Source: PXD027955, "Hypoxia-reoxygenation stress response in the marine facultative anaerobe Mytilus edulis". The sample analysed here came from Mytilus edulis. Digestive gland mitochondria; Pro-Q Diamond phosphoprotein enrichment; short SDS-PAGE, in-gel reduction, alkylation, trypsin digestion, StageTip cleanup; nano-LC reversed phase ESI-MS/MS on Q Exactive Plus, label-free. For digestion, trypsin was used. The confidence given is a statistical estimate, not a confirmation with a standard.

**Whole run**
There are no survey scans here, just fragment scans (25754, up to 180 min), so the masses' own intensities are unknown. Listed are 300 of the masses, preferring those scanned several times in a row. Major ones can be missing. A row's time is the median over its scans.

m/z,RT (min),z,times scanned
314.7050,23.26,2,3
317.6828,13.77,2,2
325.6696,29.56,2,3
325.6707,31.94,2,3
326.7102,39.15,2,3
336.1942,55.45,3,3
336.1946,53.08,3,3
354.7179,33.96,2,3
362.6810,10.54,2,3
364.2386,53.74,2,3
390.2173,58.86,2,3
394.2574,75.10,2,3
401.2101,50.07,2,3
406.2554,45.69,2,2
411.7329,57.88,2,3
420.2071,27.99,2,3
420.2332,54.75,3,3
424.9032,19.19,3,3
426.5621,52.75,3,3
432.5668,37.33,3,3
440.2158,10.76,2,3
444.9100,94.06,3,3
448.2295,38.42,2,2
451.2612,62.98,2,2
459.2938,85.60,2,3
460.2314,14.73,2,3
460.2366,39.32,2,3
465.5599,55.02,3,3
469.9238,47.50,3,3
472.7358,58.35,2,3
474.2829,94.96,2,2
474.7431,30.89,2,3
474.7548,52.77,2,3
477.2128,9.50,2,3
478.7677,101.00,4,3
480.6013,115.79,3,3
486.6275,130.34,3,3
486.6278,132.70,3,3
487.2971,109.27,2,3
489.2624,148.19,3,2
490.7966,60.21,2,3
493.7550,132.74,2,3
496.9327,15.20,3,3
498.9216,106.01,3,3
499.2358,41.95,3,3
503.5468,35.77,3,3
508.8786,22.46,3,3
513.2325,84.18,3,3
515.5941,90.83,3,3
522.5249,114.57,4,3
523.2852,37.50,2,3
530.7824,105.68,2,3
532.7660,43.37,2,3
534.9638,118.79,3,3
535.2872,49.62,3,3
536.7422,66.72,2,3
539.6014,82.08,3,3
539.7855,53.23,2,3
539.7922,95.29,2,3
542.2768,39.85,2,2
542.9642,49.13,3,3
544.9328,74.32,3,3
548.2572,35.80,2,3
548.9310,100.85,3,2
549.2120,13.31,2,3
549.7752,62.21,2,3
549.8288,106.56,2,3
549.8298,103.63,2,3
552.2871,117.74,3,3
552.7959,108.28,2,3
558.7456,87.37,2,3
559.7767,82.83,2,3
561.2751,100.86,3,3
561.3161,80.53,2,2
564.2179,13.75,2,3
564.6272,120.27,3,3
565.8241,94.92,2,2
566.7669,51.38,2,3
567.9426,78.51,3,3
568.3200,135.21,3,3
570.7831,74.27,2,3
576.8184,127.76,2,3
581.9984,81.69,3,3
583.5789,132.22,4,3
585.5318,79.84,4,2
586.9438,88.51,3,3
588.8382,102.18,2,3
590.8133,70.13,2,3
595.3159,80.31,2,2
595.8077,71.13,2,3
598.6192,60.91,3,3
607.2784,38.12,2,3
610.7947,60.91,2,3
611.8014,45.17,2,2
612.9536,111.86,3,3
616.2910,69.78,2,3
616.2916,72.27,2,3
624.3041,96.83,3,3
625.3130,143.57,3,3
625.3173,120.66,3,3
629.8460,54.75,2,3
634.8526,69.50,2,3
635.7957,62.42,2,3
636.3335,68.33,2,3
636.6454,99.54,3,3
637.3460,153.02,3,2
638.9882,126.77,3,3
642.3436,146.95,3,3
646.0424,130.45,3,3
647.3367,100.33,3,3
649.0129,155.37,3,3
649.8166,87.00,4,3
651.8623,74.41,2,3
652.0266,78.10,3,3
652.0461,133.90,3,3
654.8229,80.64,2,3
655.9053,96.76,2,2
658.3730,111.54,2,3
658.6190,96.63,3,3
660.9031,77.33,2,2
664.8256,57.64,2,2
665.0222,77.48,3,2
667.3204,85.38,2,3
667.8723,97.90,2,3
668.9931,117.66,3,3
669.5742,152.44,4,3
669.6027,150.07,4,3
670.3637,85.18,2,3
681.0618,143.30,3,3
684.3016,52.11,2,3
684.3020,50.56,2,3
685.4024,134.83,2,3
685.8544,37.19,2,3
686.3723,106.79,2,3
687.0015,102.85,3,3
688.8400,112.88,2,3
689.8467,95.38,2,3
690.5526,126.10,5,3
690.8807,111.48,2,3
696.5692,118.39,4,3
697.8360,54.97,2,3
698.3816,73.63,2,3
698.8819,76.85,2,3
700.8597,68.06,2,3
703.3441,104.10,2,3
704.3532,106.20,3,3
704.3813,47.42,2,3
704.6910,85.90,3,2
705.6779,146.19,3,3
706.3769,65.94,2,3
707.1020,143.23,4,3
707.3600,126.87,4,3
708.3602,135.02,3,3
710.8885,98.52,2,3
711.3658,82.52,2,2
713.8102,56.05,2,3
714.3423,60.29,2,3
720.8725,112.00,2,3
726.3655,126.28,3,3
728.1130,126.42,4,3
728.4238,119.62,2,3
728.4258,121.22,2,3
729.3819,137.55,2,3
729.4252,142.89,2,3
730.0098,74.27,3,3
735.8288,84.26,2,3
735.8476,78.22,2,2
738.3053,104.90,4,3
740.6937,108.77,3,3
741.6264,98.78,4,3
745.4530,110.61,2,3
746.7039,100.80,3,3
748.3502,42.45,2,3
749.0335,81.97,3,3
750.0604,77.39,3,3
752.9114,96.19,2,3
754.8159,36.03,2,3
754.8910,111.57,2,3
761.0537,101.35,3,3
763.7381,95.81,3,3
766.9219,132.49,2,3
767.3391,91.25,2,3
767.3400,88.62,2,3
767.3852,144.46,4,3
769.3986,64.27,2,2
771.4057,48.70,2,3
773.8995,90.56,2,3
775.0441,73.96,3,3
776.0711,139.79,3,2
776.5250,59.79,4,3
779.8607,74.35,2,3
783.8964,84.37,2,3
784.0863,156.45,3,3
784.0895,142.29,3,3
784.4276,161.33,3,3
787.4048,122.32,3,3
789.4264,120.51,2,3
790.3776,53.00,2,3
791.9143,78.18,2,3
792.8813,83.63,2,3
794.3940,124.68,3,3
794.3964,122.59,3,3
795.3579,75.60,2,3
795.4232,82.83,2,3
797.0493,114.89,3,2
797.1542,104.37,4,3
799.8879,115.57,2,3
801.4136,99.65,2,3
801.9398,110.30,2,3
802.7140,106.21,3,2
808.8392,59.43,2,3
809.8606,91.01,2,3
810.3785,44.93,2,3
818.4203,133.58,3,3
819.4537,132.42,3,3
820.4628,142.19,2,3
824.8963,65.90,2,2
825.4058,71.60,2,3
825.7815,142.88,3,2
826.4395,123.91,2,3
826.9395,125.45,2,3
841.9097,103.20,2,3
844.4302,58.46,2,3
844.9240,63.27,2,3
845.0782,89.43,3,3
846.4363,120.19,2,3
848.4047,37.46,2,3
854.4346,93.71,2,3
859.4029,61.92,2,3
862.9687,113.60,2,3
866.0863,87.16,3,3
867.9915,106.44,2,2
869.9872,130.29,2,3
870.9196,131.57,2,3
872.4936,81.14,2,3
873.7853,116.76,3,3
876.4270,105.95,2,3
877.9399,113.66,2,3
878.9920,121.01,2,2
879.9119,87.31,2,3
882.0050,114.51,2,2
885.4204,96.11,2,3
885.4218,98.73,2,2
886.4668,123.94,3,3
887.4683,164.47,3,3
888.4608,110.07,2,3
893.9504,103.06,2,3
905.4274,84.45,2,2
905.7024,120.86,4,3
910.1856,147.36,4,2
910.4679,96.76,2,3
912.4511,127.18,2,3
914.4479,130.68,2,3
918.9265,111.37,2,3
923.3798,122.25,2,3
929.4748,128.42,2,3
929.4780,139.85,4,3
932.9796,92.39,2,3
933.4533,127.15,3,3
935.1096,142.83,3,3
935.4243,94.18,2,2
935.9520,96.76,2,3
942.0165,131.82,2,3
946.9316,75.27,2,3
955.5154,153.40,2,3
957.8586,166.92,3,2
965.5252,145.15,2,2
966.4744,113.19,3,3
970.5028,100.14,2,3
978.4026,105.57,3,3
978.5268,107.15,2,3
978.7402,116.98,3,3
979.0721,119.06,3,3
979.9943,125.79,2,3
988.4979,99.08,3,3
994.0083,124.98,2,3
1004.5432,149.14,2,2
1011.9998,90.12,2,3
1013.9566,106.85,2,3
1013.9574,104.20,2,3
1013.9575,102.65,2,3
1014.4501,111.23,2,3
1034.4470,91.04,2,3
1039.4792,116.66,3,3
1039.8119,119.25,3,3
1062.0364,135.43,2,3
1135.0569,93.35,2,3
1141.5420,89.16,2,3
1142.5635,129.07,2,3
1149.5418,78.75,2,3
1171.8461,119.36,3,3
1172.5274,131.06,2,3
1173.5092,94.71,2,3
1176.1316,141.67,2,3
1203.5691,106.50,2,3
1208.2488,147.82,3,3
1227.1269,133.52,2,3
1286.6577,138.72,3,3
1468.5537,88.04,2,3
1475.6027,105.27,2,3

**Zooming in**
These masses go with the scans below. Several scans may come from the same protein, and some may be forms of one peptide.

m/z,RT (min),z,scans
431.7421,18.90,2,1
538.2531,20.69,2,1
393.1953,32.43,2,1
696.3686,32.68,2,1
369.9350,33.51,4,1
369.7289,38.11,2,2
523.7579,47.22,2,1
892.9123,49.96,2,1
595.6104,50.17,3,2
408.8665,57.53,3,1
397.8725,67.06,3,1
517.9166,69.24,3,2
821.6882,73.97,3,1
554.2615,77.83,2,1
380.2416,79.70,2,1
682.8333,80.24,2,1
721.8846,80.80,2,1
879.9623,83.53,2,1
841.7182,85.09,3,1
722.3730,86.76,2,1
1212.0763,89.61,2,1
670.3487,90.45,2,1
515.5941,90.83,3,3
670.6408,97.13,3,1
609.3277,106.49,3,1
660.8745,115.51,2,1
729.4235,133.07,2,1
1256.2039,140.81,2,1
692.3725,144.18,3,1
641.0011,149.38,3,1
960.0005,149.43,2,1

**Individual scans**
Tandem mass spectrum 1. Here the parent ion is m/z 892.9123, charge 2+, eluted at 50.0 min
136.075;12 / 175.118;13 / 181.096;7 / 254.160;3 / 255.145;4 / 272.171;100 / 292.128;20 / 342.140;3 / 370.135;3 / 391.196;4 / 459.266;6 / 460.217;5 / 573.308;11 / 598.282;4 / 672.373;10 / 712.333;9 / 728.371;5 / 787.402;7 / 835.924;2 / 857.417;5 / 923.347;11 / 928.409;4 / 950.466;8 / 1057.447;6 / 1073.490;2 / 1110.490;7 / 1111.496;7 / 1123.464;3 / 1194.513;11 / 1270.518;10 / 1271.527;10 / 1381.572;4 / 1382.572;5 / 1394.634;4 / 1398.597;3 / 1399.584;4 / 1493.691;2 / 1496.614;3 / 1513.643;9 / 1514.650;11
Assigned peaks:
ion	m/z
y(1)+ +R	175.12
y(2)+ +P	272.17
y(6)+	712.33
y(8)+ +TD	928.41
y(9)+ +E	1057.45
y(10)+ +H	1194.51
y(12)+ +SI	1394.63
y(13)+ +V	1493.69
b(2)+ +YQ	292.13
b(3)+ +V	391.20
b(6)+ +SIH	728.37
b(7)+ +E	857.42
b(9)+ +TD	1073.49
b(13)+	1513.64
y(2)-H2O+	254.16
y(2)-NH3+	255.15
b(4)-H2O+	460.22
b(13)-NH3+	1496.61
imm Y	136.08
b(13)+ M+1	1514.65
Peptide matches:
  YQVSIHETDNPNDPR (0.99)

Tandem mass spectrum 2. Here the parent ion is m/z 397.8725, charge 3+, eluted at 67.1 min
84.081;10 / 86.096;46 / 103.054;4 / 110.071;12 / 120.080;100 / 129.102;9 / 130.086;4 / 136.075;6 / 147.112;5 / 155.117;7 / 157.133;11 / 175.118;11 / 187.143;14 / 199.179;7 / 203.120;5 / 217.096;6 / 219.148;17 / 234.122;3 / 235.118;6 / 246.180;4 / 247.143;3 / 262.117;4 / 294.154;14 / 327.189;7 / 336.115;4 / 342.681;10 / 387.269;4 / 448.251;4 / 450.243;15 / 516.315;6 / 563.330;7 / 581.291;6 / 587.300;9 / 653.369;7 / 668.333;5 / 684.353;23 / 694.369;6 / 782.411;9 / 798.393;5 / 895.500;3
Assigned peaks:
ion	m/z
y(1)+ +R	175.12
y(3)+ +FQ	450.24
y(4)+ +H	587.30
y(4)++	294.15
y(5)+ +P	684.35
y(5)++	342.68
y(6)+ +N	798.39
b(2)+ +FV	247.14
a(2)+	219.15
int FN-CO	234.12
int PH	235.12
int FN	262.12
imm H	110.07
imm F	120.08
Peptide matches:
  FVFNPHFQR (0.99)

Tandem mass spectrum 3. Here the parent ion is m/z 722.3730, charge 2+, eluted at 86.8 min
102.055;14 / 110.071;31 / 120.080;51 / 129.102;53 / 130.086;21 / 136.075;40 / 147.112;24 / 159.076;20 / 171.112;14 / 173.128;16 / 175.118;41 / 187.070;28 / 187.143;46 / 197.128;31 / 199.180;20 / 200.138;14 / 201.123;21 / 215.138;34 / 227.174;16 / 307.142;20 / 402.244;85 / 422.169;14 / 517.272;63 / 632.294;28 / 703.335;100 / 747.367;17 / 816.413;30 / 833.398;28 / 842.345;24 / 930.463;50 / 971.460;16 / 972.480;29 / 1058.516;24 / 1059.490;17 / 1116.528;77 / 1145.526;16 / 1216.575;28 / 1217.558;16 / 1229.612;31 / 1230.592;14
Assigned peaks:
ion	m/z
y(1)+ +R	175.12
y(4)+ +GGI	402.24
y(5)+ +N[Deamidated]	517.27
y(6)+ +D	632.29
y(7)+ +A	703.34
y(8)+ +I	816.41
y(9)+ +N	930.46
y(10)+ +E	1059.49
y(11)+ +G	1116.53
y(12)+ +L	1229.61
b(2)+ +LT	215.14
b(2)-H2O+	197.13
a(2)+	187.14
int GE-CO	159.08
int LG	171.11
int GE	187.07
imm E	102.06
Peptide matches:
  LTLGENIADN[Deamidated]GGIR (0.99)

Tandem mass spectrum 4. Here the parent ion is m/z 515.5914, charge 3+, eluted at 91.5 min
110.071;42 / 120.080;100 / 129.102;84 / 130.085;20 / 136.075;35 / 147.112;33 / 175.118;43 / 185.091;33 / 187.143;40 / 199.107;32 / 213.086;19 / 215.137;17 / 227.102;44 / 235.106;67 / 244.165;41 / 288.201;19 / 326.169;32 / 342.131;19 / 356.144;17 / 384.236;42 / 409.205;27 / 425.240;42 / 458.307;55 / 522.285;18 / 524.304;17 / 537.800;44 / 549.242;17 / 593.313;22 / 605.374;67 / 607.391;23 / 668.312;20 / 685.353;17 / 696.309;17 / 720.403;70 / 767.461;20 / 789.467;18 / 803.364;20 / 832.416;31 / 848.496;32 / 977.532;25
Assigned peaks:
ion	m/z
y(1)+ +R	175.12
y(2)+ +L	288.20
y(4)+ +GL	458.31
y(5)+ +F	605.37
y(6)+ +D	720.40
y(7)+ +K	848.50
y(8)+ +E	977.53
y(9)++ +P	537.80
b(2)+ +DP	213.09
b(3)+ +E	342.13
y(10)-H2O++	593.31
a(2)+	185.09
int PEE	356.14
imm F	120.08
Peptide matches:
  DPEEPEKDFGLLR (0.99)

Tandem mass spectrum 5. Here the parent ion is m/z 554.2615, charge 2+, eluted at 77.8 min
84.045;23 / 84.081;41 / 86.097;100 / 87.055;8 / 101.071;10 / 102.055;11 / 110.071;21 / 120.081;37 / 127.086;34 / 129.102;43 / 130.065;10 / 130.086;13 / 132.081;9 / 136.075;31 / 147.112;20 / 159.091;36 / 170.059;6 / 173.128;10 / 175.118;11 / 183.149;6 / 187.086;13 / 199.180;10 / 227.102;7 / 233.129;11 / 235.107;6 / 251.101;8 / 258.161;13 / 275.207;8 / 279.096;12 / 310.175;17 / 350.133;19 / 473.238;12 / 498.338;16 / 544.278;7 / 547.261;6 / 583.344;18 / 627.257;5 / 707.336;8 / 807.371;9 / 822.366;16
Assigned peaks:
ion	m/z
y(1)+ +K	147.11
y(2)+ +Y	310.18
y(3)+ +Y	473.24
y(4)+ +A	544.28
y(5)+ +Y	707.34
y(6)+ +D	822.37
y(1)-H2O+	129.10
y(1)-NH3+	130.09
a(2)+	258.16
int DYA	350.13
imm K-NH3	84.08
imm Y	136.08
imm W	159.09
Peptide matches:
  VWDYAYYK (0.98)

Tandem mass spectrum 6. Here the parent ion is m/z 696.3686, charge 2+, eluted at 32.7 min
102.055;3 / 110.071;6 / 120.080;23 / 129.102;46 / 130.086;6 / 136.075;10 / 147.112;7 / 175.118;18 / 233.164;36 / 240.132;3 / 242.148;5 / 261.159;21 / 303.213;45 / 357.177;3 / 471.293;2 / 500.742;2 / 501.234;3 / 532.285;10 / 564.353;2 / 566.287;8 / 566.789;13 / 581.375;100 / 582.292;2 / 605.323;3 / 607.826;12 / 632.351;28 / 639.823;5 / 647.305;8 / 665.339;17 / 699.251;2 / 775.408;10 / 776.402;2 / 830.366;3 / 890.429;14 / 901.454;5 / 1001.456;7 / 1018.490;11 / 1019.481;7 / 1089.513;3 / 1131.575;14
Assigned peaks:
ion	m/z
y(1)+ +R	175.12
y(2)+ +K	303.21
y(4)+ +ND	532.29
y(5)+ +D	647.31
y(6)+ +K	775.41
y(7)+ +D	890.43
y(8)+ +Q	1018.49
y(9)+ +L	1131.58
y(9)++	566.29
b(2)+ +FI	261.16
b(9)+	1089.51
y(8)-NH3+	1001.46
y(8)-H2O++	500.74
y(8)-NH3++	501.23
a(2)+	233.16
int LQ	242.15
int LQD	357.18
imm F	120.08
Peptide matches:
  FILQDKDNDKR (0.99)

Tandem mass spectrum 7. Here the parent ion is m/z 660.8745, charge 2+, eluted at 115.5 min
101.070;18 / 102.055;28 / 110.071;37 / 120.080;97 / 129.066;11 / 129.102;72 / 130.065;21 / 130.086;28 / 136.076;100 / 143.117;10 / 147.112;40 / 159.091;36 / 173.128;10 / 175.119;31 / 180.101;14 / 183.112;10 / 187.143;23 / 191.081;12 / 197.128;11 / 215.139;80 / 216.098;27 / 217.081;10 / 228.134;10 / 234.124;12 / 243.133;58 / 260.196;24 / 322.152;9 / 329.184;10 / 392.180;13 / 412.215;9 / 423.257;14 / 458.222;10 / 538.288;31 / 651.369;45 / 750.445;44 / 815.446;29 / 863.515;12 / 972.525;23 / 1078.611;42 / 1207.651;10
Assigned peaks:
ion	m/z
y(1)+ +K	147.11
y(2)+ +L	260.20
y(3)+ +Y	423.26
y(4)+ +D	538.29
y(5)+ +L	651.37
y(6)+ +V	750.45
y(7)+ +I	863.52
y(9)+ +TN	1078.61
y(10)+ +E	1207.65
b(2)+ +IE	243.13
b(4)+ +TN	458.22
y(1)-H2O+	129.10
y(1)-NH3+	130.09
a(2)+	215.14
int TN	216.10
int NI	228.13
int LDY	392.18
imm E	102.06
imm Y	136.08
Peptide matches:
  IETNIVLDYLK (0.99)

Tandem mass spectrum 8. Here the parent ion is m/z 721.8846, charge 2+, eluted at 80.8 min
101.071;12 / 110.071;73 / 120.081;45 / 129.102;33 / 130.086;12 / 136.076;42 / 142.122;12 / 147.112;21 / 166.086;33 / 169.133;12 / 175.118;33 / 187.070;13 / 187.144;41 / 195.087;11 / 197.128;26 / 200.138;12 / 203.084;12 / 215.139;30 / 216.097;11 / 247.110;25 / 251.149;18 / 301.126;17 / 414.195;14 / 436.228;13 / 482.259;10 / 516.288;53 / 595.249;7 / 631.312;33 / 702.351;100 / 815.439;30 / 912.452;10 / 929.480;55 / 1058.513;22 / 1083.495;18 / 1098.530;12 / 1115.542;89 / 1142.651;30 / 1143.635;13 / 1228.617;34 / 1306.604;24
Against scan 3, this peptide measures about 0.98 Da lighter. The peaks in common include that scan's b(2)+ and y(1)+. Shifted by that mass: that scan's y(5)+ to 516.29, y(6)+ to 631.31, y(7)+ to 702.35, y(8)+ to 815.44, y(9)+ to 929.48.
Assigned peaks:
ion	m/z
y(1)+ +R	175.12
y(5)+	516.29
y(6)+ +D	631.31
y(7)+ +A	702.35
y(8)+ +I	815.44
y(9)+ +N	929.48
y(10)+ +E	1058.51
y(11)+ +G	1115.54
y(12)+ +L	1228.62
b(2)+ +LT	215.14
b(11)+	1098.53
y(9)-NH3+	912.45
b(2)-H2O+	197.13
a(2)+	187.14
int GE	187.07
int LGEN	414.20
Peptide matches:
  LTLGENIADNGGIR (0.99)

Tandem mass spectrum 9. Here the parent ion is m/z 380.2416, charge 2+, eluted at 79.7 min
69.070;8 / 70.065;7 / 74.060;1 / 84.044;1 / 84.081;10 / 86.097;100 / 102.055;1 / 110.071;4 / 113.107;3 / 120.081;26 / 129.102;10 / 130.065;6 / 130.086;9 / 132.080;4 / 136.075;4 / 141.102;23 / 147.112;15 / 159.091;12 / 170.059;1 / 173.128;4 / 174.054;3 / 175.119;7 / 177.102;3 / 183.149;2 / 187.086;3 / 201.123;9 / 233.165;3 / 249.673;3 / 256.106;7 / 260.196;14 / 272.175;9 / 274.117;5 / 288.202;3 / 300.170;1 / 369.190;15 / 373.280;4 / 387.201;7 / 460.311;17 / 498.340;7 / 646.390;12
Assigned peaks: no assignments
Peptide matches: unassigned

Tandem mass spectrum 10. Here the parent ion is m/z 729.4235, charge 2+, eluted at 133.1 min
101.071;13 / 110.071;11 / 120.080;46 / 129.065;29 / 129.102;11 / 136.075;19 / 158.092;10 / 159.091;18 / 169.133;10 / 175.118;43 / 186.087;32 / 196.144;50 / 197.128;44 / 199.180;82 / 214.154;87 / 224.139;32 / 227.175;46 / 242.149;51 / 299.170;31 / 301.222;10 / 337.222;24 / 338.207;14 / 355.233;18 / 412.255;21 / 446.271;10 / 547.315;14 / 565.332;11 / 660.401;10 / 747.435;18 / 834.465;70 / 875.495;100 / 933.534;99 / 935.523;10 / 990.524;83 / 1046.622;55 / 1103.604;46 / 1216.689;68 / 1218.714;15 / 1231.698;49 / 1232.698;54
Assigned peaks:
ion	m/z
y(1)+ +R	175.12
y(7)+	875.50
y(8)+ +D	990.52
y(9)+ +I	1103.60
y(10)+ +L	1216.69
b(2)+ +QI	242.15
b(3)+ +L	355.23
y(1)-NH3+	158.09
b(2)-H2O+	224.14
b(3)-H2O+	337.22
b(3)-NH3+	338.21
b(5)-H2O+	565.33
a(1)+	101.07
a(2)+	214.15
int IL-CO	199.18
int IL	227.18
imm F	120.08
Peptide matches:
  QILIDFPTLIER (0.90)

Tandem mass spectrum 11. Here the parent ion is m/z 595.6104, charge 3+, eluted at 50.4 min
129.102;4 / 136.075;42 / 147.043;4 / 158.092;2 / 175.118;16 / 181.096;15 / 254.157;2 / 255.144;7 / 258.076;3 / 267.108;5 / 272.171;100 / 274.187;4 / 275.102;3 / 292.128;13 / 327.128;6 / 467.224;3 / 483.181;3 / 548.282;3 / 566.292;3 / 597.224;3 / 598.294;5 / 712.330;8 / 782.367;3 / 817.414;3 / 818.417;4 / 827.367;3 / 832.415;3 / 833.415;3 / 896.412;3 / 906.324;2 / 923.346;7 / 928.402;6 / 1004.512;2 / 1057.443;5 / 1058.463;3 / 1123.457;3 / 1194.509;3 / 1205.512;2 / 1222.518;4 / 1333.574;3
Same neutral mass as scan 1, at another charge and at about the same time. Shared peaks include scan 1's b(2)+, y(1)+, y(2)+, y(6)+, y(8)+, y(9)+ and y(10)+.
Assigned peaks:
ion	m/z
y(1)+ +R	175.12
y(2)+ +P	272.17
y(5)+ +PND	598.29
y(6)+ +N	712.33
y(7)+ +D	827.37
y(8)+ +T	928.40
y(9)+ +E	1057.44
y(10)+ +H	1194.51
b(2)+ +YQ	292.13
y(1)-NH3+	158.09
y(2)-NH3+	255.14
b(2)-NH3+	275.10
int HE	267.11
int DNP	327.13
int SIHE	467.22
int HETD	483.18
imm Y	136.08
Peptide matches:
  YQVSIHETDNPNDPR (0.99)

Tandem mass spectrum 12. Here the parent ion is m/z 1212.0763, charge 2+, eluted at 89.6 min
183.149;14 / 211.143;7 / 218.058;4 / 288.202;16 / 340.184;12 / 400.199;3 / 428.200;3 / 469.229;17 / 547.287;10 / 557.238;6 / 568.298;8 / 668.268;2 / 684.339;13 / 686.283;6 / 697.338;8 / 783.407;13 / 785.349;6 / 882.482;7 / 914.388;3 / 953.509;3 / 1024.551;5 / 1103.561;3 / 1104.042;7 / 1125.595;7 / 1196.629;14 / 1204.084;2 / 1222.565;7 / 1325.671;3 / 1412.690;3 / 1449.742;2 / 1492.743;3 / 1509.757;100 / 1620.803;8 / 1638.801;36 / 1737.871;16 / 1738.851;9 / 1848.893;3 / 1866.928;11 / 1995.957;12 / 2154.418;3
Assigned peaks:
ion	m/z
y(2)+ +LR	288.20
y(5)+ +GSD	547.29
y(6)+ +H	684.34
y(7)+ +V	783.41
y(8)+ +V	882.48
y(9)+ +A	953.51
y(10)+ +A	1024.55
y(11)+ +T	1125.60
y(12)+ +A	1196.63
y(13)+ +E	1325.67
y(14)+ +S	1412.69
y(15)+ +P	1509.76
y(16)+ +E	1638.80
y(17)+ +V	1737.87
y(18)+ +E	1866.93
y(19)+ +E	1995.96
y(21)++ +PI	1103.56
b(2)+ +GC[Carbamidomethyl]	218.06
b(4)+ +PI	428.20
b(5)+ +E	557.24
b(6)+ +E	686.28
b(7)+ +V	785.35
b(8)+ +E	914.39
y(15)-NH3+	1492.74
y(16)-H2O+	1620.80
y(18)-H2O+	1848.89
b(6)-H2O+	668.27
a(4)+	400.20
int PI-CO	183.15
int PI	211.14
int PIE	340.18
int PIEE	469.23
int PIEEV	568.30
int PIEEVE	697.34
Peptide matches:
  GC[Carbamidomethyl]PIEEVEPSEATAAVVHGSDLR (0.99)

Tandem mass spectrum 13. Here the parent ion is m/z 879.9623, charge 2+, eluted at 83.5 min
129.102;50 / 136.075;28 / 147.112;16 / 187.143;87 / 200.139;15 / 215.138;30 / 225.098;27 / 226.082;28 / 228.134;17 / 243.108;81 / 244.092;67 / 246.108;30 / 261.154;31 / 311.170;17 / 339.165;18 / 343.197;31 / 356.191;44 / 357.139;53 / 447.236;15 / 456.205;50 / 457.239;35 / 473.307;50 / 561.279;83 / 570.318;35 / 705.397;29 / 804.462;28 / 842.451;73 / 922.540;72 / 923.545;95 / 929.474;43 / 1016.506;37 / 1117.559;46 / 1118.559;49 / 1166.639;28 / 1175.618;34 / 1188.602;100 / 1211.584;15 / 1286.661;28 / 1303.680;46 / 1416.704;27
Assigned peaks:
ion	m/z
y(1)+ +K	147.11
y(2)+ +N	261.15
y(3)+ +W	447.24
y(4)+ +N	561.28
y(7)+ +PAI	842.45
y(8)+ +S	929.47
y(9)+ +S	1016.51
y(10)+ +T	1117.56
y(11)+ +A	1188.60
b(2)+ +TI	215.14
b(3)+ +Q	343.20
b(4)+ +N	457.24
b(5)+ +I	570.32
y(1)-H2O+	129.10
a(2)+	187.14
int IQN	356.19
y(10)+ M+1	1118.56
Peptide matches:
  TIQNIATSSPAINWNK via the M+1 peak (0.99)

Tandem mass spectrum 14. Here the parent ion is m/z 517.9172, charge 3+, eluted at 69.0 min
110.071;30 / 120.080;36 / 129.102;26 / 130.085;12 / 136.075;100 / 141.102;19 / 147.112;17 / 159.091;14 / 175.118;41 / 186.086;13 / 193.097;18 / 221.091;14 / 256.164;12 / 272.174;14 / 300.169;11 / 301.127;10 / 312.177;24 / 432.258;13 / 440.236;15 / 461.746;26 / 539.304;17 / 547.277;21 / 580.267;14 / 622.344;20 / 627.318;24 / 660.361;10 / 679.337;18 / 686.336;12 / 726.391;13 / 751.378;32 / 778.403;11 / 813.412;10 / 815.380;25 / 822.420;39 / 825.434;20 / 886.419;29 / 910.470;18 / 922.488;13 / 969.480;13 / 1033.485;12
Assigned peaks:
ion	m/z
y(1)+ +R	175.12
y(2)+ +H	312.18
y(3)+ +Q	440.24
y(4)+ +V	539.30
y(5)+ +M[Oxidation]	686.34
y(6)+ +E	815.38
y(7)+ +A	886.42
y(8)+ +F	1033.49
y(5)-CH4SO+	622.34
y(6)-CH4SO+	751.38
y(7)-CH4SO+	822.42
int AN	186.09
int GY-CO	193.10
int GY	221.09
imm H	110.07
imm F	120.08
imm Y	136.08
Peptide matches:
  LGYANFAEM[Oxidation]VQHR (0.99)

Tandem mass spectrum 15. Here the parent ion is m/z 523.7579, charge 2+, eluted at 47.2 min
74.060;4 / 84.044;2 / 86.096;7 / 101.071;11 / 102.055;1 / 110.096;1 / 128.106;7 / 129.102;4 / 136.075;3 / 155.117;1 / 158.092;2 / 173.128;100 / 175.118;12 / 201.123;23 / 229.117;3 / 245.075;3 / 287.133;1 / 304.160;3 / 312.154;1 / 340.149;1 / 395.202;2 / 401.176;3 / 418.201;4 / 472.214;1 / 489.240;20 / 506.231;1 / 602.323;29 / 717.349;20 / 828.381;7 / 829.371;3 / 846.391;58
Assigned peaks:
ion	m/z
y(1)+ +R	175.12
y(2)+ +E	304.16
y(3)+ +N	418.20
y(4)+ +A	489.24
y(5)+ +I	602.32
y(6)+ +D	717.35
y(7)+ +E	846.39
b(2)+ +TV	201.12
y(1)-NH3+	158.09
y(2)-NH3+	287.13
y(3)-NH3+	401.18
y(4)-NH3+	472.21
y(7)-H2O+	828.38
y(7)-NH3+	829.37
b(3)-H2O+	312.15
a(1)+	74.06
a(2)+	173.13
int VE	229.12
int ED	245.08
imm E-H2O	84.04
imm L/I	86.10
imm E	102.06
Peptide matches:
  TVEDIANER (0.99)

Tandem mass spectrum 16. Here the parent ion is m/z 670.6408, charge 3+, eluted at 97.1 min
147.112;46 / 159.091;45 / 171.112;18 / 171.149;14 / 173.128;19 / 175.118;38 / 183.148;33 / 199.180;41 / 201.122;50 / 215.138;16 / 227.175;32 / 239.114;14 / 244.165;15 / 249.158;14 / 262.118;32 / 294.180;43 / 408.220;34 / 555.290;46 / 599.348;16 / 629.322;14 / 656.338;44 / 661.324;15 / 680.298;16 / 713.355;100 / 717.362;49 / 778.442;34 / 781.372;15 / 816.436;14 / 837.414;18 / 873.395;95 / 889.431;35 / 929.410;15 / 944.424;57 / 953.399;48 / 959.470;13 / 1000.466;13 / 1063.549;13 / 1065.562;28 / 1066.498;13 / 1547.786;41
Assigned peaks:
ion	m/z
y(1)+ +K	147.11
y(2)+ +F	294.18
y(3)+ +N	408.22
y(4)+ +F	555.29
y(5)+ +T	656.34
y(6)+ +G	713.36
y(7)+ +C[Carbamidomethyl]	873.40
y(8)+ +A	944.42
b(5)+	680.30
b(8)+ +TDG	953.40
int GL	171.11
int LT	215.14
int FN	262.12
Peptide matches:
  YKDC[Carbamidomethyl]LTDGLAC[Carbamidomethyl]GTFNFK (0.99)

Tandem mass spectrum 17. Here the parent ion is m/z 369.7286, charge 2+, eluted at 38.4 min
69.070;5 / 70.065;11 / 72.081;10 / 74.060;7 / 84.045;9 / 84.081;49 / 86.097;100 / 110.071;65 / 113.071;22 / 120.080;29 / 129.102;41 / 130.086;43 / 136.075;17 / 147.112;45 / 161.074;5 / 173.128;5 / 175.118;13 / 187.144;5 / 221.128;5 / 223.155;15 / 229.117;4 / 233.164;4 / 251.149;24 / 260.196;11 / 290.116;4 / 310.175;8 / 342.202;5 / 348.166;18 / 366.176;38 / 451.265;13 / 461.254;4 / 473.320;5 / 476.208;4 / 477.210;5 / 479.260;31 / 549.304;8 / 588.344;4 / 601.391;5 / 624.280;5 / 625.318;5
Assigned peaks: no assignments
Peptide matches: unknown

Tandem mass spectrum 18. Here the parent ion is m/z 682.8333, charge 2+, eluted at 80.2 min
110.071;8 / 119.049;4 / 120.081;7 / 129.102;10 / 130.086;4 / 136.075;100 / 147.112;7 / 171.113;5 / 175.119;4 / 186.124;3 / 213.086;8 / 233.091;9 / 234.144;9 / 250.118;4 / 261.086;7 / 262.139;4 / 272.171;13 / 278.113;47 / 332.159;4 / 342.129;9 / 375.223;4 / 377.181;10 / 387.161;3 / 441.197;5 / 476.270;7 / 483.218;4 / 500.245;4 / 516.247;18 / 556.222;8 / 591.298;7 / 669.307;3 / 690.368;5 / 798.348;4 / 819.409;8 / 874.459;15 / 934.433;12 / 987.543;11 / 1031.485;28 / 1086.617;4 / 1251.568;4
Assigned peaks:
ion	m/z
y(1)+ +K	147.11
y(2)+ +S	234.14
y(4)+ +LE	476.27
y(5)+ +D	591.30
y(6)+ +V	690.37
y(7)+ +E	819.41
y(8)+ +D	934.43
y(9)+ +P	1031.49
y(9)++	516.25
y(11)+ +GY	1251.57
b(2)+ +IG	171.11
y(1)-H2O+	129.10
y(1)-NH3+	130.09
int PD	213.09
int PDE	342.13
int PDEV	441.20
int PDEVD	556.22
int PDEVDL	669.31
imm Y	136.08
Peptide matches:
  IGYPDEVDLESK (0.99)
Likely co-fragmented peptide: YNVLGTNNIIDK, 2+, precursor 682.36. Ions: y(2)+ 262.14, b(2)+ 278.11, y(3)+ 375.22, b(3)+ 377.18, y(8)+ 874.46, y(9)+ 987.54, y(10)+ 1086.62

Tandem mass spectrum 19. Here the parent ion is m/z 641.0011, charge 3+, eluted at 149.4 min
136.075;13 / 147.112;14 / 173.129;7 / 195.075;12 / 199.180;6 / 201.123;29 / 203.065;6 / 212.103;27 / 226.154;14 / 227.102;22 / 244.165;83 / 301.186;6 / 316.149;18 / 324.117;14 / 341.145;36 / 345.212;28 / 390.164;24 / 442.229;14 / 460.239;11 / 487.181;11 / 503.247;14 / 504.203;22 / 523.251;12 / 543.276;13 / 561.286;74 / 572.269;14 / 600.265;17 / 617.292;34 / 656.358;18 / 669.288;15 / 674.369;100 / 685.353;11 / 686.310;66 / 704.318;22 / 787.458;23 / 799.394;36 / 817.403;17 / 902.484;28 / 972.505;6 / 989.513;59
Assigned peaks:
ion	m/z
y(1)+ +K	147.11
y(2)+ +P	244.17
y(3)+ +T	345.21
y(4)+ +D	460.24
y(5)+ +T	561.29
y(6)+ +L	674.37
y(7)+ +I	787.46
y(8)+ +D	902.48
y(9)+ +S	989.51
b(2)+ +NP	212.10
b(3)+ +E	341.15
b(4)+ +Y	504.20
b(5)+ +L	617.29
b(6)+ +S	704.32
b(7)+ +L	817.40
y(2)-H2O+	226.15
y(4)-H2O+	442.23
y(5)-H2O+	543.28
y(6)-H2O+	656.36
b(2)-NH3+	195.08
b(3)-NH3+	324.12
b(4)-NH3+	487.18
b(5)-NH3+	600.27
b(6)-H2O+	686.31
b(7)-H2O+	799.39
int LS-CO	173.13
int LS	201.12
int SD	203.07
int PE	227.10
int LSD	316.15
int PEY	390.16
int PEYL	503.25
imm Y	136.08
Peptide matches:
  NPEYLSLLSDILTDTPK via the M+2 peak (0.90)

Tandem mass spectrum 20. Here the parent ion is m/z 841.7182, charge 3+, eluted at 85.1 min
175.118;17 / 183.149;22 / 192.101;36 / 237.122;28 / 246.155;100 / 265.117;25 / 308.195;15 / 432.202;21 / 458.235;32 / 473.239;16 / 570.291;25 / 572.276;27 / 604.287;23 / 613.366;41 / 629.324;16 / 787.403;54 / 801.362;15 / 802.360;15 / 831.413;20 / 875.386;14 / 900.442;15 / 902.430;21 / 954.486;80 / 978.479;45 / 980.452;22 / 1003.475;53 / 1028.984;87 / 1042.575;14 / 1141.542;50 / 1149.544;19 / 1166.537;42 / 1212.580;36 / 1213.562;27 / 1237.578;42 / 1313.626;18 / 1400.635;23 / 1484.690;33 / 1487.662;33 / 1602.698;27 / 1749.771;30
Assigned peaks:
ion	m/z
y(1)+ +R	175.12
y(2)+ +A	246.16
y(4)+ +PD	458.24
y(5)+ +N	572.28
y(7)+ +SK	787.40
y(8)+ +D	902.43
y(9)+ +T	1003.48
y(10)+ +Y	1166.54
y(11)+ +A	1237.58
y(12)+ +Y	1400.64
y(13)+ +S	1487.66
y(14)+ +D	1602.70
y(15)+ +F	1749.77
y(15)++	875.39
y(17)++ +PI	980.45
y(18)++ +P	1028.98
b(2)+ +YT	265.12
a(2)+	237.12
int PPI	308.20
int PIFD	473.24
int PPIFD	570.29
Peptide matches:
  YTNSPPIFDSYAYTDSKNPDAR via the M+1 peak (0.75)
  YTN[Deamidated]SPPIFDSYAYTDSKNPDAR (0.25)
Deamidation and a 13C precursor both add about 1 Da.

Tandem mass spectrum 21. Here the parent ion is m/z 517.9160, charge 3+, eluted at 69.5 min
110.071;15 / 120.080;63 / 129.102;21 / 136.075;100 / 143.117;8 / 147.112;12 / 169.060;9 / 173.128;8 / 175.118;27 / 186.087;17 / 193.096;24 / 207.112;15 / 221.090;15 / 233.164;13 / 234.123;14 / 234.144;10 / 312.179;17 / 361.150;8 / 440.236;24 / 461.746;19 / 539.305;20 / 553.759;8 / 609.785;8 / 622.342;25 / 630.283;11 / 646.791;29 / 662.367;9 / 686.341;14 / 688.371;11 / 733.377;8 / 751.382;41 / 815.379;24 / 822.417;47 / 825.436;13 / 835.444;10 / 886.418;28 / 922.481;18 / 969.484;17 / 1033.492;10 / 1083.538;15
Same precursor as scan 14. Recurring here: scan 14's y(1)+, y(2)+, y(3)+, y(4)+, y(5)+, y(6)+, y(7)+ and y(8)+.
Assigned peaks:
ion	m/z
y(1)+ +R	175.12
y(2)+ +H	312.18
y(3)+ +Q	440.24
y(4)+ +V	539.31
y(5)+ +M[Oxidation]	686.34
y(6)+ +E	815.38
y(7)+ +A	886.42
y(8)+ +F	1033.49
y(10)++ +AN	609.79
y(5)-CH4SO+	622.34
y(6)-CH4SO+	751.38
y(7)-CH4SO+	822.42
y(8)-CH4SO+	969.48
y(9)-CH4SO+	1083.54
a(2)+	143.12
int AN	186.09
int GY-CO	193.10
int GY	221.09
imm H	110.07
imm F	120.08
imm Y	136.08
Peptide matches:
  LGYANFAEM[Oxidation]VQHR (0.99)

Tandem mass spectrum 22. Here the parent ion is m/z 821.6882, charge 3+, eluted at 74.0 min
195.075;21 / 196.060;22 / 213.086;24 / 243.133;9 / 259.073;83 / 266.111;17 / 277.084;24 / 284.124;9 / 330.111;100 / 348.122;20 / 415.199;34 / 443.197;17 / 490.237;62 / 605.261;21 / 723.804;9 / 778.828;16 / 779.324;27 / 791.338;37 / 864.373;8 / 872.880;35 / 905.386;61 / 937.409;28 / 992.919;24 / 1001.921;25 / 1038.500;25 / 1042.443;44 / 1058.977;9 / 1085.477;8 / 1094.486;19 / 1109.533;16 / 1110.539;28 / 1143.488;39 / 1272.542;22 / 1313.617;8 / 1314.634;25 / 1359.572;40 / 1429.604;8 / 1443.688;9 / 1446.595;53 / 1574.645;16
Assigned peaks:
ion	m/z
y(4)+	490.24
y(5)+ +D	605.26
y(6)+ +W	791.34
y(7)+ +N	905.39
y(8)+ +H	1042.44
y(9)+ +T	1143.49
y(10)+ +E	1272.54
y(11)+ +S	1359.57
y(12)+ +S	1446.60
y(12)++	723.80
y(13)+ +Q	1574.65
y(15)++ +GL	872.88
y(16)++ +E	937.41
y(17)++ +E	1001.92
b(2)+ +EM[Oxidation]	277.08
b(3)+ +A	348.12
y(13)-H2O++	778.83
y(13)-NH3++	779.32
y(15)-NH3++	864.37
y(17)-H2O++	992.92
y(19)-NH3++	1085.48
b(2)-CH4SO+	213.09
b(2)-H2O+	259.07
b(3)-CH4SO+	284.12
b(3)-H2O+	330.11
b(4)-H2O+	443.20
int IE	243.13
Peptide matches:
  EM[Oxidation]AIEEGLQSSETHNWDNSNR (0.99)

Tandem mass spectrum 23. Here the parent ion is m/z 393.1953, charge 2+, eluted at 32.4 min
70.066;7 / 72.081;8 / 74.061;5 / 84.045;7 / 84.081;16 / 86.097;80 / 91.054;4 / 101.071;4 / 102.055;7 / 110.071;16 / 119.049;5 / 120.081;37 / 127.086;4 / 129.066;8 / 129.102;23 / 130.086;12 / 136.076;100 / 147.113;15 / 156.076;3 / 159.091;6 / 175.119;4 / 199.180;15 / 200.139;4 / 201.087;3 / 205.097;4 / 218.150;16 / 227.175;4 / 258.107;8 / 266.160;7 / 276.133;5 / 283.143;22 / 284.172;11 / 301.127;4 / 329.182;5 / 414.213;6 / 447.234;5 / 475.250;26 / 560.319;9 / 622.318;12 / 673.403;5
Assigned peaks:
ion	m/z
y(1)+ +K	147.11
y(2)+ +A	218.15
y(5)+ +GAE	475.25
y(6)+ +F	622.32
y(1)-H2O+	129.10
y(1)-NH3+	130.09
y(2)-H2O+	200.14
y(3)-H2O+	329.18
a(2)+	283.14
int GA-CO	101.07
int GA	129.07
int AE	201.09
int FG	205.10
int GAE	258.11
int FGA	276.13
imm E-H2O	84.05
imm K-NH3	84.08
imm E	102.06
imm F	120.08
imm Y	136.08
Peptide matches:
  YFGAEAK (0.98)

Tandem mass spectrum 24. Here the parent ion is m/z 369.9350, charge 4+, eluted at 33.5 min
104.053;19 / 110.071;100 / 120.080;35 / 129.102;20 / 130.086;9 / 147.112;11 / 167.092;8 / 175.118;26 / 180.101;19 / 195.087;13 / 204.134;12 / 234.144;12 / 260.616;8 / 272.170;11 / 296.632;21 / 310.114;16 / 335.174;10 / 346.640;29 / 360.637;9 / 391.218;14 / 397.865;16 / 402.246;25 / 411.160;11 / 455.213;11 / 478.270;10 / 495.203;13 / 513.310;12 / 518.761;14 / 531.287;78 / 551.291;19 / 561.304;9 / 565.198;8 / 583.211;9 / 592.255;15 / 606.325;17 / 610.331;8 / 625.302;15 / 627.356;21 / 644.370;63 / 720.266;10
Assigned peaks:
ion	m/z
y(1)+ +R	175.12
y(3)+ +NI	402.25
y(4)+ +E	531.29
y(5)+ +I	644.37
y(6)++ +H	391.22
y(10)+++	397.87
y(12)+++ +DG	455.21
y(9)-H2O++	518.76
int GH-CO	167.09
int GH	195.09
int DGH	310.11
int GHES	411.16
imm H	110.07
Peptide matches:
  LDGHESGHIENIR (0.99)

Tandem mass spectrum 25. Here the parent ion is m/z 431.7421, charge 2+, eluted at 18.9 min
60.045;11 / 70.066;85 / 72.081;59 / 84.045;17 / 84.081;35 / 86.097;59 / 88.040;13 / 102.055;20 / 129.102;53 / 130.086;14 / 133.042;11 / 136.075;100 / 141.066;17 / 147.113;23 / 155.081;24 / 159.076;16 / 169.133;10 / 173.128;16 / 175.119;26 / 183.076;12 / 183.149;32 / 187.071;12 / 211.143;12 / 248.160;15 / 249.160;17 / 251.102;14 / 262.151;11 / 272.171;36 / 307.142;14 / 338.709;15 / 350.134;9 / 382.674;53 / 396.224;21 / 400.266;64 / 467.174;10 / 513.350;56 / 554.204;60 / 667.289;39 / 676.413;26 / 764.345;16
Assigned peaks:
ion	m/z
y(1)+ +R	175.12
y(2)+ +P	272.17
y(3)+ +K	400.27
y(4)+ +I	513.35
y(5)+ +Y	676.41
y(5)++	338.71
y(6)++ +D	396.22
b(2)+ +AD	187.07
b(3)+ +Y	350.13
a(2)+	159.08
imm P	70.07
imm K-NH3	84.08
imm L/I	86.10
imm D	88.04
imm Y	136.08
Peptide matches:
  ADYIKPR (0.99)
Likely co-fragmented peptide: VPLSC[Carbamidomethyl]C[Carbamidomethyl]K, 2+, precursor 432.21. Ions: y(1)+ 147.11, y(2)+ 307.14, y(3)+ 467.17, y(4)+ 554.20, y(5)+ 667.29, y(6)+ 764.35

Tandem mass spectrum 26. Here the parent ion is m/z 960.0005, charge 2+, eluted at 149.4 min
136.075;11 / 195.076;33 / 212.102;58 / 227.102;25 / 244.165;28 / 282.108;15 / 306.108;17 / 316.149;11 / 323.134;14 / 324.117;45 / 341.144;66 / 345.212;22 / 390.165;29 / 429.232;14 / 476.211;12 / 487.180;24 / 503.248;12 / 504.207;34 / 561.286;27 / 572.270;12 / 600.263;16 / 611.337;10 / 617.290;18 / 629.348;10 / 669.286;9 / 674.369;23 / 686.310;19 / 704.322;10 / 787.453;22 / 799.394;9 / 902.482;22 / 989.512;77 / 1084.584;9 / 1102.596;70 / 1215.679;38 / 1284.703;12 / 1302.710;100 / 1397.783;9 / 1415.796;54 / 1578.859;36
Assigned peaks:
ion	m/z
y(2)+ +PK	244.17
y(3)+ +T	345.21
y(5)+ +TD	561.29
y(6)+ +L	674.37
y(7)+ +I	787.45
y(8)+ +D	902.48
y(9)+ +S	989.51
y(10)+ +L	1102.60
y(11)+ +L	1215.68
y(12)+ +S	1302.71
y(13)+ +L	1415.80
y(14)+ +Y	1578.86
b(2)+ +NP	212.10
b(3)+ +E	341.14
b(4)+ +Y	504.21
b(5)+ +L	617.29
b(6)+ +S	704.32
y(10)-H2O+	1084.58
y(12)-H2O+	1284.70
y(13)-H2O+	1397.78
b(2)-NH3+	195.08
b(3)-H2O+	323.13
b(3)-NH3+	324.12
b(4)-NH3+	487.18
b(5)-NH3+	600.26
b(6)-H2O+	686.31
b(7)-H2O+	799.39
a(4)+	476.21
int PE	227.10
int LSD	316.15
int PEY	390.17
int LLSD	429.23
int PEYL	503.25
imm Y	136.08
Peptide matches:
  NPEYLSLLSDILTDTPK (0.99)

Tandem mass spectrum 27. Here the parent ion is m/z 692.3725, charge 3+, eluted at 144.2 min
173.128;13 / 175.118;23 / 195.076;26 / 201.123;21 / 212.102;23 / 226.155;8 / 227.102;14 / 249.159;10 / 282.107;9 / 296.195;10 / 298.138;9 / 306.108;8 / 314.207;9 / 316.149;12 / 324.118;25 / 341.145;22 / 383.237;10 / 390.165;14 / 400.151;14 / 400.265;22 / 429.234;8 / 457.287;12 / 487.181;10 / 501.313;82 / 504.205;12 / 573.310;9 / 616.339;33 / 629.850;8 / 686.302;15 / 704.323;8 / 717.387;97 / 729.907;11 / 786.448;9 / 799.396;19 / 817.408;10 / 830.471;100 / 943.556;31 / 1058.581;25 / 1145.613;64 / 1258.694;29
Relative to scan 26, this peptide measures about 156.11 Da heavier. Recurring here: that scan's b(2)+, b(3)+, b(4)+ and b(6)+. Moved by the same mass: that scan's y(2)+ to 400.27 (y(3)+ here), y(3)+ to 501.31 (y(4)+ here), y(5)+ to 717.39 (y(6)+ here), y(6)+ to 830.47 (y(7)+ here), y(7)+ to 943.56 (y(8)+ here).
Assigned peaks:
ion	m/z
y(1)+ +R	175.12
y(3)+ +PK	400.27
y(4)+ +T	501.31
y(5)+ +D	616.34
y(6)+ +T	717.39
y(7)+ +L	830.47
y(8)+ +I	943.56
y(9)+ +D	1058.58
y(10)+ +S	1145.61
y(10)++	573.31
y(11)+ +L	1258.69
y(11)++	629.85
y(13)++ +SL	729.91
y(14)++ +L	786.45
b(2)+ +NP	212.10
b(3)+ +E	341.15
b(4)+ +Y	504.21
b(6)+ +LS	704.32
b(7)+ +L	817.41
y(3)-NH3+	383.24
b(2)-NH3+	195.08
b(3)-NH3+	324.12
b(4)-NH3+	487.18
b(7)-H2O+	799.40
int LS-CO	173.13
int LS	201.12
int PK	226.16
int PE	227.10
int LSL-H2O	296.20
int LSD-H2O	298.14
int LSL	314.21
int LSD	316.15
int PEY	390.17
int LLSD	429.23
Peptide matches:
  NPEYLSLLSDILTDTPKR (0.99)

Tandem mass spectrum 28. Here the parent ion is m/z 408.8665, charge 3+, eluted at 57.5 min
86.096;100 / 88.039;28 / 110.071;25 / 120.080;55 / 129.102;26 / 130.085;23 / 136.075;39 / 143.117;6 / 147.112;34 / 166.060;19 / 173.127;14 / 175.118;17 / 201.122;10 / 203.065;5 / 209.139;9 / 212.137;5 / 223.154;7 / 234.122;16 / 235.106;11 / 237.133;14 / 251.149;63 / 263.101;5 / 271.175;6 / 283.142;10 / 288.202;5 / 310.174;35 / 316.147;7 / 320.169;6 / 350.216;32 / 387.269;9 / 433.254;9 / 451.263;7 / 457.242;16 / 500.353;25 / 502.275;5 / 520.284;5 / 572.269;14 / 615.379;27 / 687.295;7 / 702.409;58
Assigned peaks:
ion	m/z
y(1)+ +K	147.11
y(2)+ +Y	310.17
y(3)+ +F	457.24
y(4)+ +D	572.27
y(5)+ +D	687.30
b(2)+ +IH	251.15
b(3)+ +V	350.22
b(4)+ +T	451.26
y(1)-H2O+	129.10
y(1)-NH3+	130.09
b(4)-H2O+	433.25
b(5)-H2O+	520.28
a(2)+	223.15
int VT-CO	173.13
int VT	201.12
int SD	203.07
int HV-CO	209.14
int DF-CO	235.11
int HV	237.13
int DF	263.10
imm L/I	86.10
imm D	88.04
imm H	110.07
imm F	120.08
imm Y	136.08
Peptide matches:
  IHVTSDDFYK (0.99)

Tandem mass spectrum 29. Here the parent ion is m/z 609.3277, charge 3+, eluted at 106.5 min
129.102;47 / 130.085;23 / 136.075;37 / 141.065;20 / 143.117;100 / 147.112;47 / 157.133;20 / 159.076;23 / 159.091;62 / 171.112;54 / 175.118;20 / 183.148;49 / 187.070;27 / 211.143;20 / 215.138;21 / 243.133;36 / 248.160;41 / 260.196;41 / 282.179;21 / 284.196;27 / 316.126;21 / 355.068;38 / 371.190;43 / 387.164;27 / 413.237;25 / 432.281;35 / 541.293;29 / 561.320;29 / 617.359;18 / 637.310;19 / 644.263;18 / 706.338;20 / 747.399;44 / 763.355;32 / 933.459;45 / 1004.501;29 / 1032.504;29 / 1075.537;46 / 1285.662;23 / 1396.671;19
Assigned peaks:
ion	m/z
y(1)+ +K	147.11
y(2)+ +T	248.16
y(4)+ +AI	432.28
y(5)+ +E	561.32
y(6)+ +W	747.40
y(8)+ +GE	933.46
y(9)+ +A	1004.50
y(10)+ +A	1075.54
y(12)+ +PI	1285.66
b(2)+ +AV	171.11
b(3)+ +L	284.20
b(4)+ +E	413.24
b(5)+ +Q	541.29
y(1)-H2O+	129.10
y(1)-NH3+	130.09
a(2)+	143.12
int GE-CO	159.08
int PI-CO	183.15
int GE	187.07
int PI	211.14
int IT	215.14
int LE	243.13
int PIA	282.18
int EW	316.13
int LEQ	371.19
int WEA	387.16
imm W	159.09
Peptide matches:
  AVLEQPIAAGEWEAITK (0.99)

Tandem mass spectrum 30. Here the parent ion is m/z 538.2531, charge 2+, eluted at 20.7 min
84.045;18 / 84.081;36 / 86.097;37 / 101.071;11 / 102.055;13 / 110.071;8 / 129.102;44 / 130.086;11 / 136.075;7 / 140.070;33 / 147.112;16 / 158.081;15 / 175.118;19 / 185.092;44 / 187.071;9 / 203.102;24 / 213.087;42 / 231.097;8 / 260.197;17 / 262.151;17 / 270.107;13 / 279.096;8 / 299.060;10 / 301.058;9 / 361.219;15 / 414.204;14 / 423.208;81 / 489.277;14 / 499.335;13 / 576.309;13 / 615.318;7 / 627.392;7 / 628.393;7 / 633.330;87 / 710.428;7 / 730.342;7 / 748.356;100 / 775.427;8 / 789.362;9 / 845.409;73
Assigned peaks:
ion	m/z
y(1)+ +R	175.12
y(2)+ +S	262.15
y(3)+ +V	361.22
y(4)+ +Q	489.28
y(5)+ +S	576.31
y(6)+ +G	633.33
y(7)+ +D	748.36
y(8)+ +P	845.41
y(8)++	423.21
b(2)+ +ET	231.10
y(6)-H2O+	615.32
y(7)-H2O+	730.34
y(8)-H2O++	414.20
b(2)-H2O+	213.09
a(1)+	102.06
a(2)+	203.10
int PDG	270.11
imm E-H2O	84.05
imm Q	101.07
Peptide matches:
  ETPDGSQVSR (0.99)

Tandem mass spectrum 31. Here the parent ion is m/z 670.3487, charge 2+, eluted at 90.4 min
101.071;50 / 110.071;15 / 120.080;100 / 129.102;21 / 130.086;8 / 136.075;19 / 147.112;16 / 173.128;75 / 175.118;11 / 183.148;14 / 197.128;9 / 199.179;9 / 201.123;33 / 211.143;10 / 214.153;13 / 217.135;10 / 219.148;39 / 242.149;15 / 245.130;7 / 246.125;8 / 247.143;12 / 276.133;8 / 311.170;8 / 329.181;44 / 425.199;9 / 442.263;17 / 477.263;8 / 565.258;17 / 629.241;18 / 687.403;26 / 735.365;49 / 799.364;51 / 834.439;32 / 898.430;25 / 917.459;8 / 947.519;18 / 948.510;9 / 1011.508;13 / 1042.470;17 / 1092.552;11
Assigned peaks:
ion	m/z
y(1)+ +K	147.11
y(3)+ +YD	425.20
y(7)+	799.36
y(8)+ +V	898.43
y(9)+ +L	1011.51
b(2)+ +SL	201.12
b(3)+ +Q	329.18
b(4)+ +L	442.26
y(1)-H2O+	129.10
y(1)-NH3+	130.09
y(5)-CH4SO+	565.26
y(7)-CH4SO+	735.37
y(9)-CH4SO+	947.52
b(3)-H2O+	311.17
a(2)+	173.13
imm Q	101.07
imm Y	136.08
Peptide matches:
  SLQLVGLGM[Oxidation]YDK (0.99)

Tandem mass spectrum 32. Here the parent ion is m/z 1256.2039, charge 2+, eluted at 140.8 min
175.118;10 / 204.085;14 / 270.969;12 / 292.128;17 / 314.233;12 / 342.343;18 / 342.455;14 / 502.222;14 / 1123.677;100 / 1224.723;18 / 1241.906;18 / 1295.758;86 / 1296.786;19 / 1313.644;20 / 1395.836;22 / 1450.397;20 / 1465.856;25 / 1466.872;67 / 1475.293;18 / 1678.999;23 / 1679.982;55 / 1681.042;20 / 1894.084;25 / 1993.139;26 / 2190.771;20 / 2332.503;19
Assigned peaks:
ion	m/z
y(1)+ +R	175.12
y(11)+	1123.68
y(12)+ +T	1224.72
y(13)+ +A	1295.76
y(15)+ +AV	1465.86
y(17)+ +NV	1679.00
b(2)+ +QY	292.13
b(4)-NH3+	502.22
y(15)+ M+1	1466.87
Peptide matches:
  QYNIVDVNVAVATPAGLITPIVSR via the M+1 peak (0.70)
  QYNIVDVN[Deamidated]VAVATPAGLITPIVSR (0.20)
Deamidation and a 13C precursor both add about 1 Da.

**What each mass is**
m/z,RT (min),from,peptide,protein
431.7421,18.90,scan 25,ADYIKPR,MMEL1 (A0A8S3R7I6)
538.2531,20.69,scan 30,ETPDGSQVSR,MRPS27 (A0A8S3UC83)
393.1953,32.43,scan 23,YFGAEAK,MMEL1 (A0A8S3R7I6)
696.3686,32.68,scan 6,FILQDKDNDKR,PH-4 (A0A8S3U984)
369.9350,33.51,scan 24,LDGHESGHIENIR,PH-4 (A0A8S3U984)
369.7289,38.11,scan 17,unknown,-
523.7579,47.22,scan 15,TVEDIANER,Sodium/potassium-transporting ATPase subunit alpha (A0A8S3QQF6)
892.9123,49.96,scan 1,YQVSIHETDNPNDPR,Sodium/potassium-transporting ATPase subunit alpha (A0A8S3QQF6)
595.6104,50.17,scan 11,YQVSIHETDNPNDPR,Sodium/potassium-transporting ATPase subunit alpha (A0A8S3QQF6)
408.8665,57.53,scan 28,IHVTSDDFYK,MMEL1 (A0A8S3R7I6)
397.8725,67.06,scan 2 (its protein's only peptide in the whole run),FVFNPHFQR,XRCC5 (A0A8S3TU86) (rests on one peptide)
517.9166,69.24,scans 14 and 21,LGYANFAEM[Oxidation]VQHR,PrlC (A0A8S3UXM1)
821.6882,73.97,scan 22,EM[Oxidation]AIEEGLQSSETHNWDNSNR,PH-4 (A0A8S3U984)
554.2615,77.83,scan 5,VWDYAYYK,PrlC (A0A8S3UXM1)
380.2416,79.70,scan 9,unknown,-
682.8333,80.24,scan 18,IGYPDEVDLESK,MMEL1 (A0A8S3R7I6)
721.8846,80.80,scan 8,LTLGENIADNGGIR,MMEL1 (A0A8S3R7I6)
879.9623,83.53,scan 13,TIQNIATSSPAINWNK via the M+1 peak,MMEL1 (A0A8S3R7I6)
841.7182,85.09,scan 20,YTNSPPIFDSYAYTDSKNPDAR via the M+1 peak (uncertain),MMEL1 (A0A8S3R7I6)
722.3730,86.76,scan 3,LTLGENIADN[Deamidated]GGIR,MMEL1 (A0A8S3R7I6)
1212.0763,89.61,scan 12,GC[Carbamidomethyl]PIEEVEPSEATAAVVHGSDLR,Sodium/potassium-transporting ATPase subunit alpha (A0A8S3QQF6)
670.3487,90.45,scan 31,SLQLVGLGM[Oxidation]YDK,MRPS27 (A0A8S3UC83)
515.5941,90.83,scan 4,DPEEPEKDFGLLR,MRPS27 (A0A8S3UC83)
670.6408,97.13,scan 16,YKDC[Carbamidomethyl]LTDGLAC[Carbamidomethyl]GTFNFK,SRPR (A0A8S3TVZ5)
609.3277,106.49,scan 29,AVLEQPIAAGEWEAITK,MMEL1 (A0A8S3R7I6)
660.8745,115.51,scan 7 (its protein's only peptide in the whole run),IETNIVLDYLK,Uncharacterized protein (A0A8S3THL4) (rests on one peptide)
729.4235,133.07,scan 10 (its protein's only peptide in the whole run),QILIDFPTLIER,SPG7 (A0A8S3SYF0) (rests on one peptide)
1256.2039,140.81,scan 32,QYNIVDVNVAVATPAGLITPIVSR via the M+1 peak (uncertain),Acetyltransferase component of pyruvate dehydrogenase complex (A0A8S3TJ82)
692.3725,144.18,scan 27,NPEYLSLLSDILTDTPKR,MMEL1 (A0A8S3R7I6)
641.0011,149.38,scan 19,NPEYLSLLSDILTDTPK via the M+2 peak,MMEL1 (A0A8S3R7I6)
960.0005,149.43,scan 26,NPEYLSLLSDILTDTPK,MMEL1 (A0A8S3R7I6)

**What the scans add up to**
- Scans 1, 11, 12 and 15: 3 peptides of Sodium/potassium-transporting ATPase subunit alpha (MEDL_12632, A0A8S3QQF6). These scans cover residues 498-512 and 650-681 of its 1033 residues.
- Scans 3, 8, 13, 18, 19, 20, 23, 25, 26, 27, 28 and 29: 10 peptides of MMEL1 (MEDL_17309, A0A8S3R7I6). These scans cover residues 157-173, 229-250, 332-347, 372-389, 455-461, 497-515, 523-532 and 665-678 of its 776 residues.
- Scans 4, 30 and 31: 3 peptides of MRPS27 (MEDL_52576, A0A8S3UC83). These scans cover residues 101-110, 259-270 and 309-321 of its 479 residues.
- Scans 5, 14 and 21: 2 peptides of PrlC (MEDL_62017, A0A8S3UXM1). These scans cover residues 187-199 and 246-253 of its 262 residues.
- Scans 6, 22 and 24: 3 peptides of PH-4 (MEDL_52365, A0A8S3U984). These scans cover residues 50-62 and 97-128 of its 393 residues.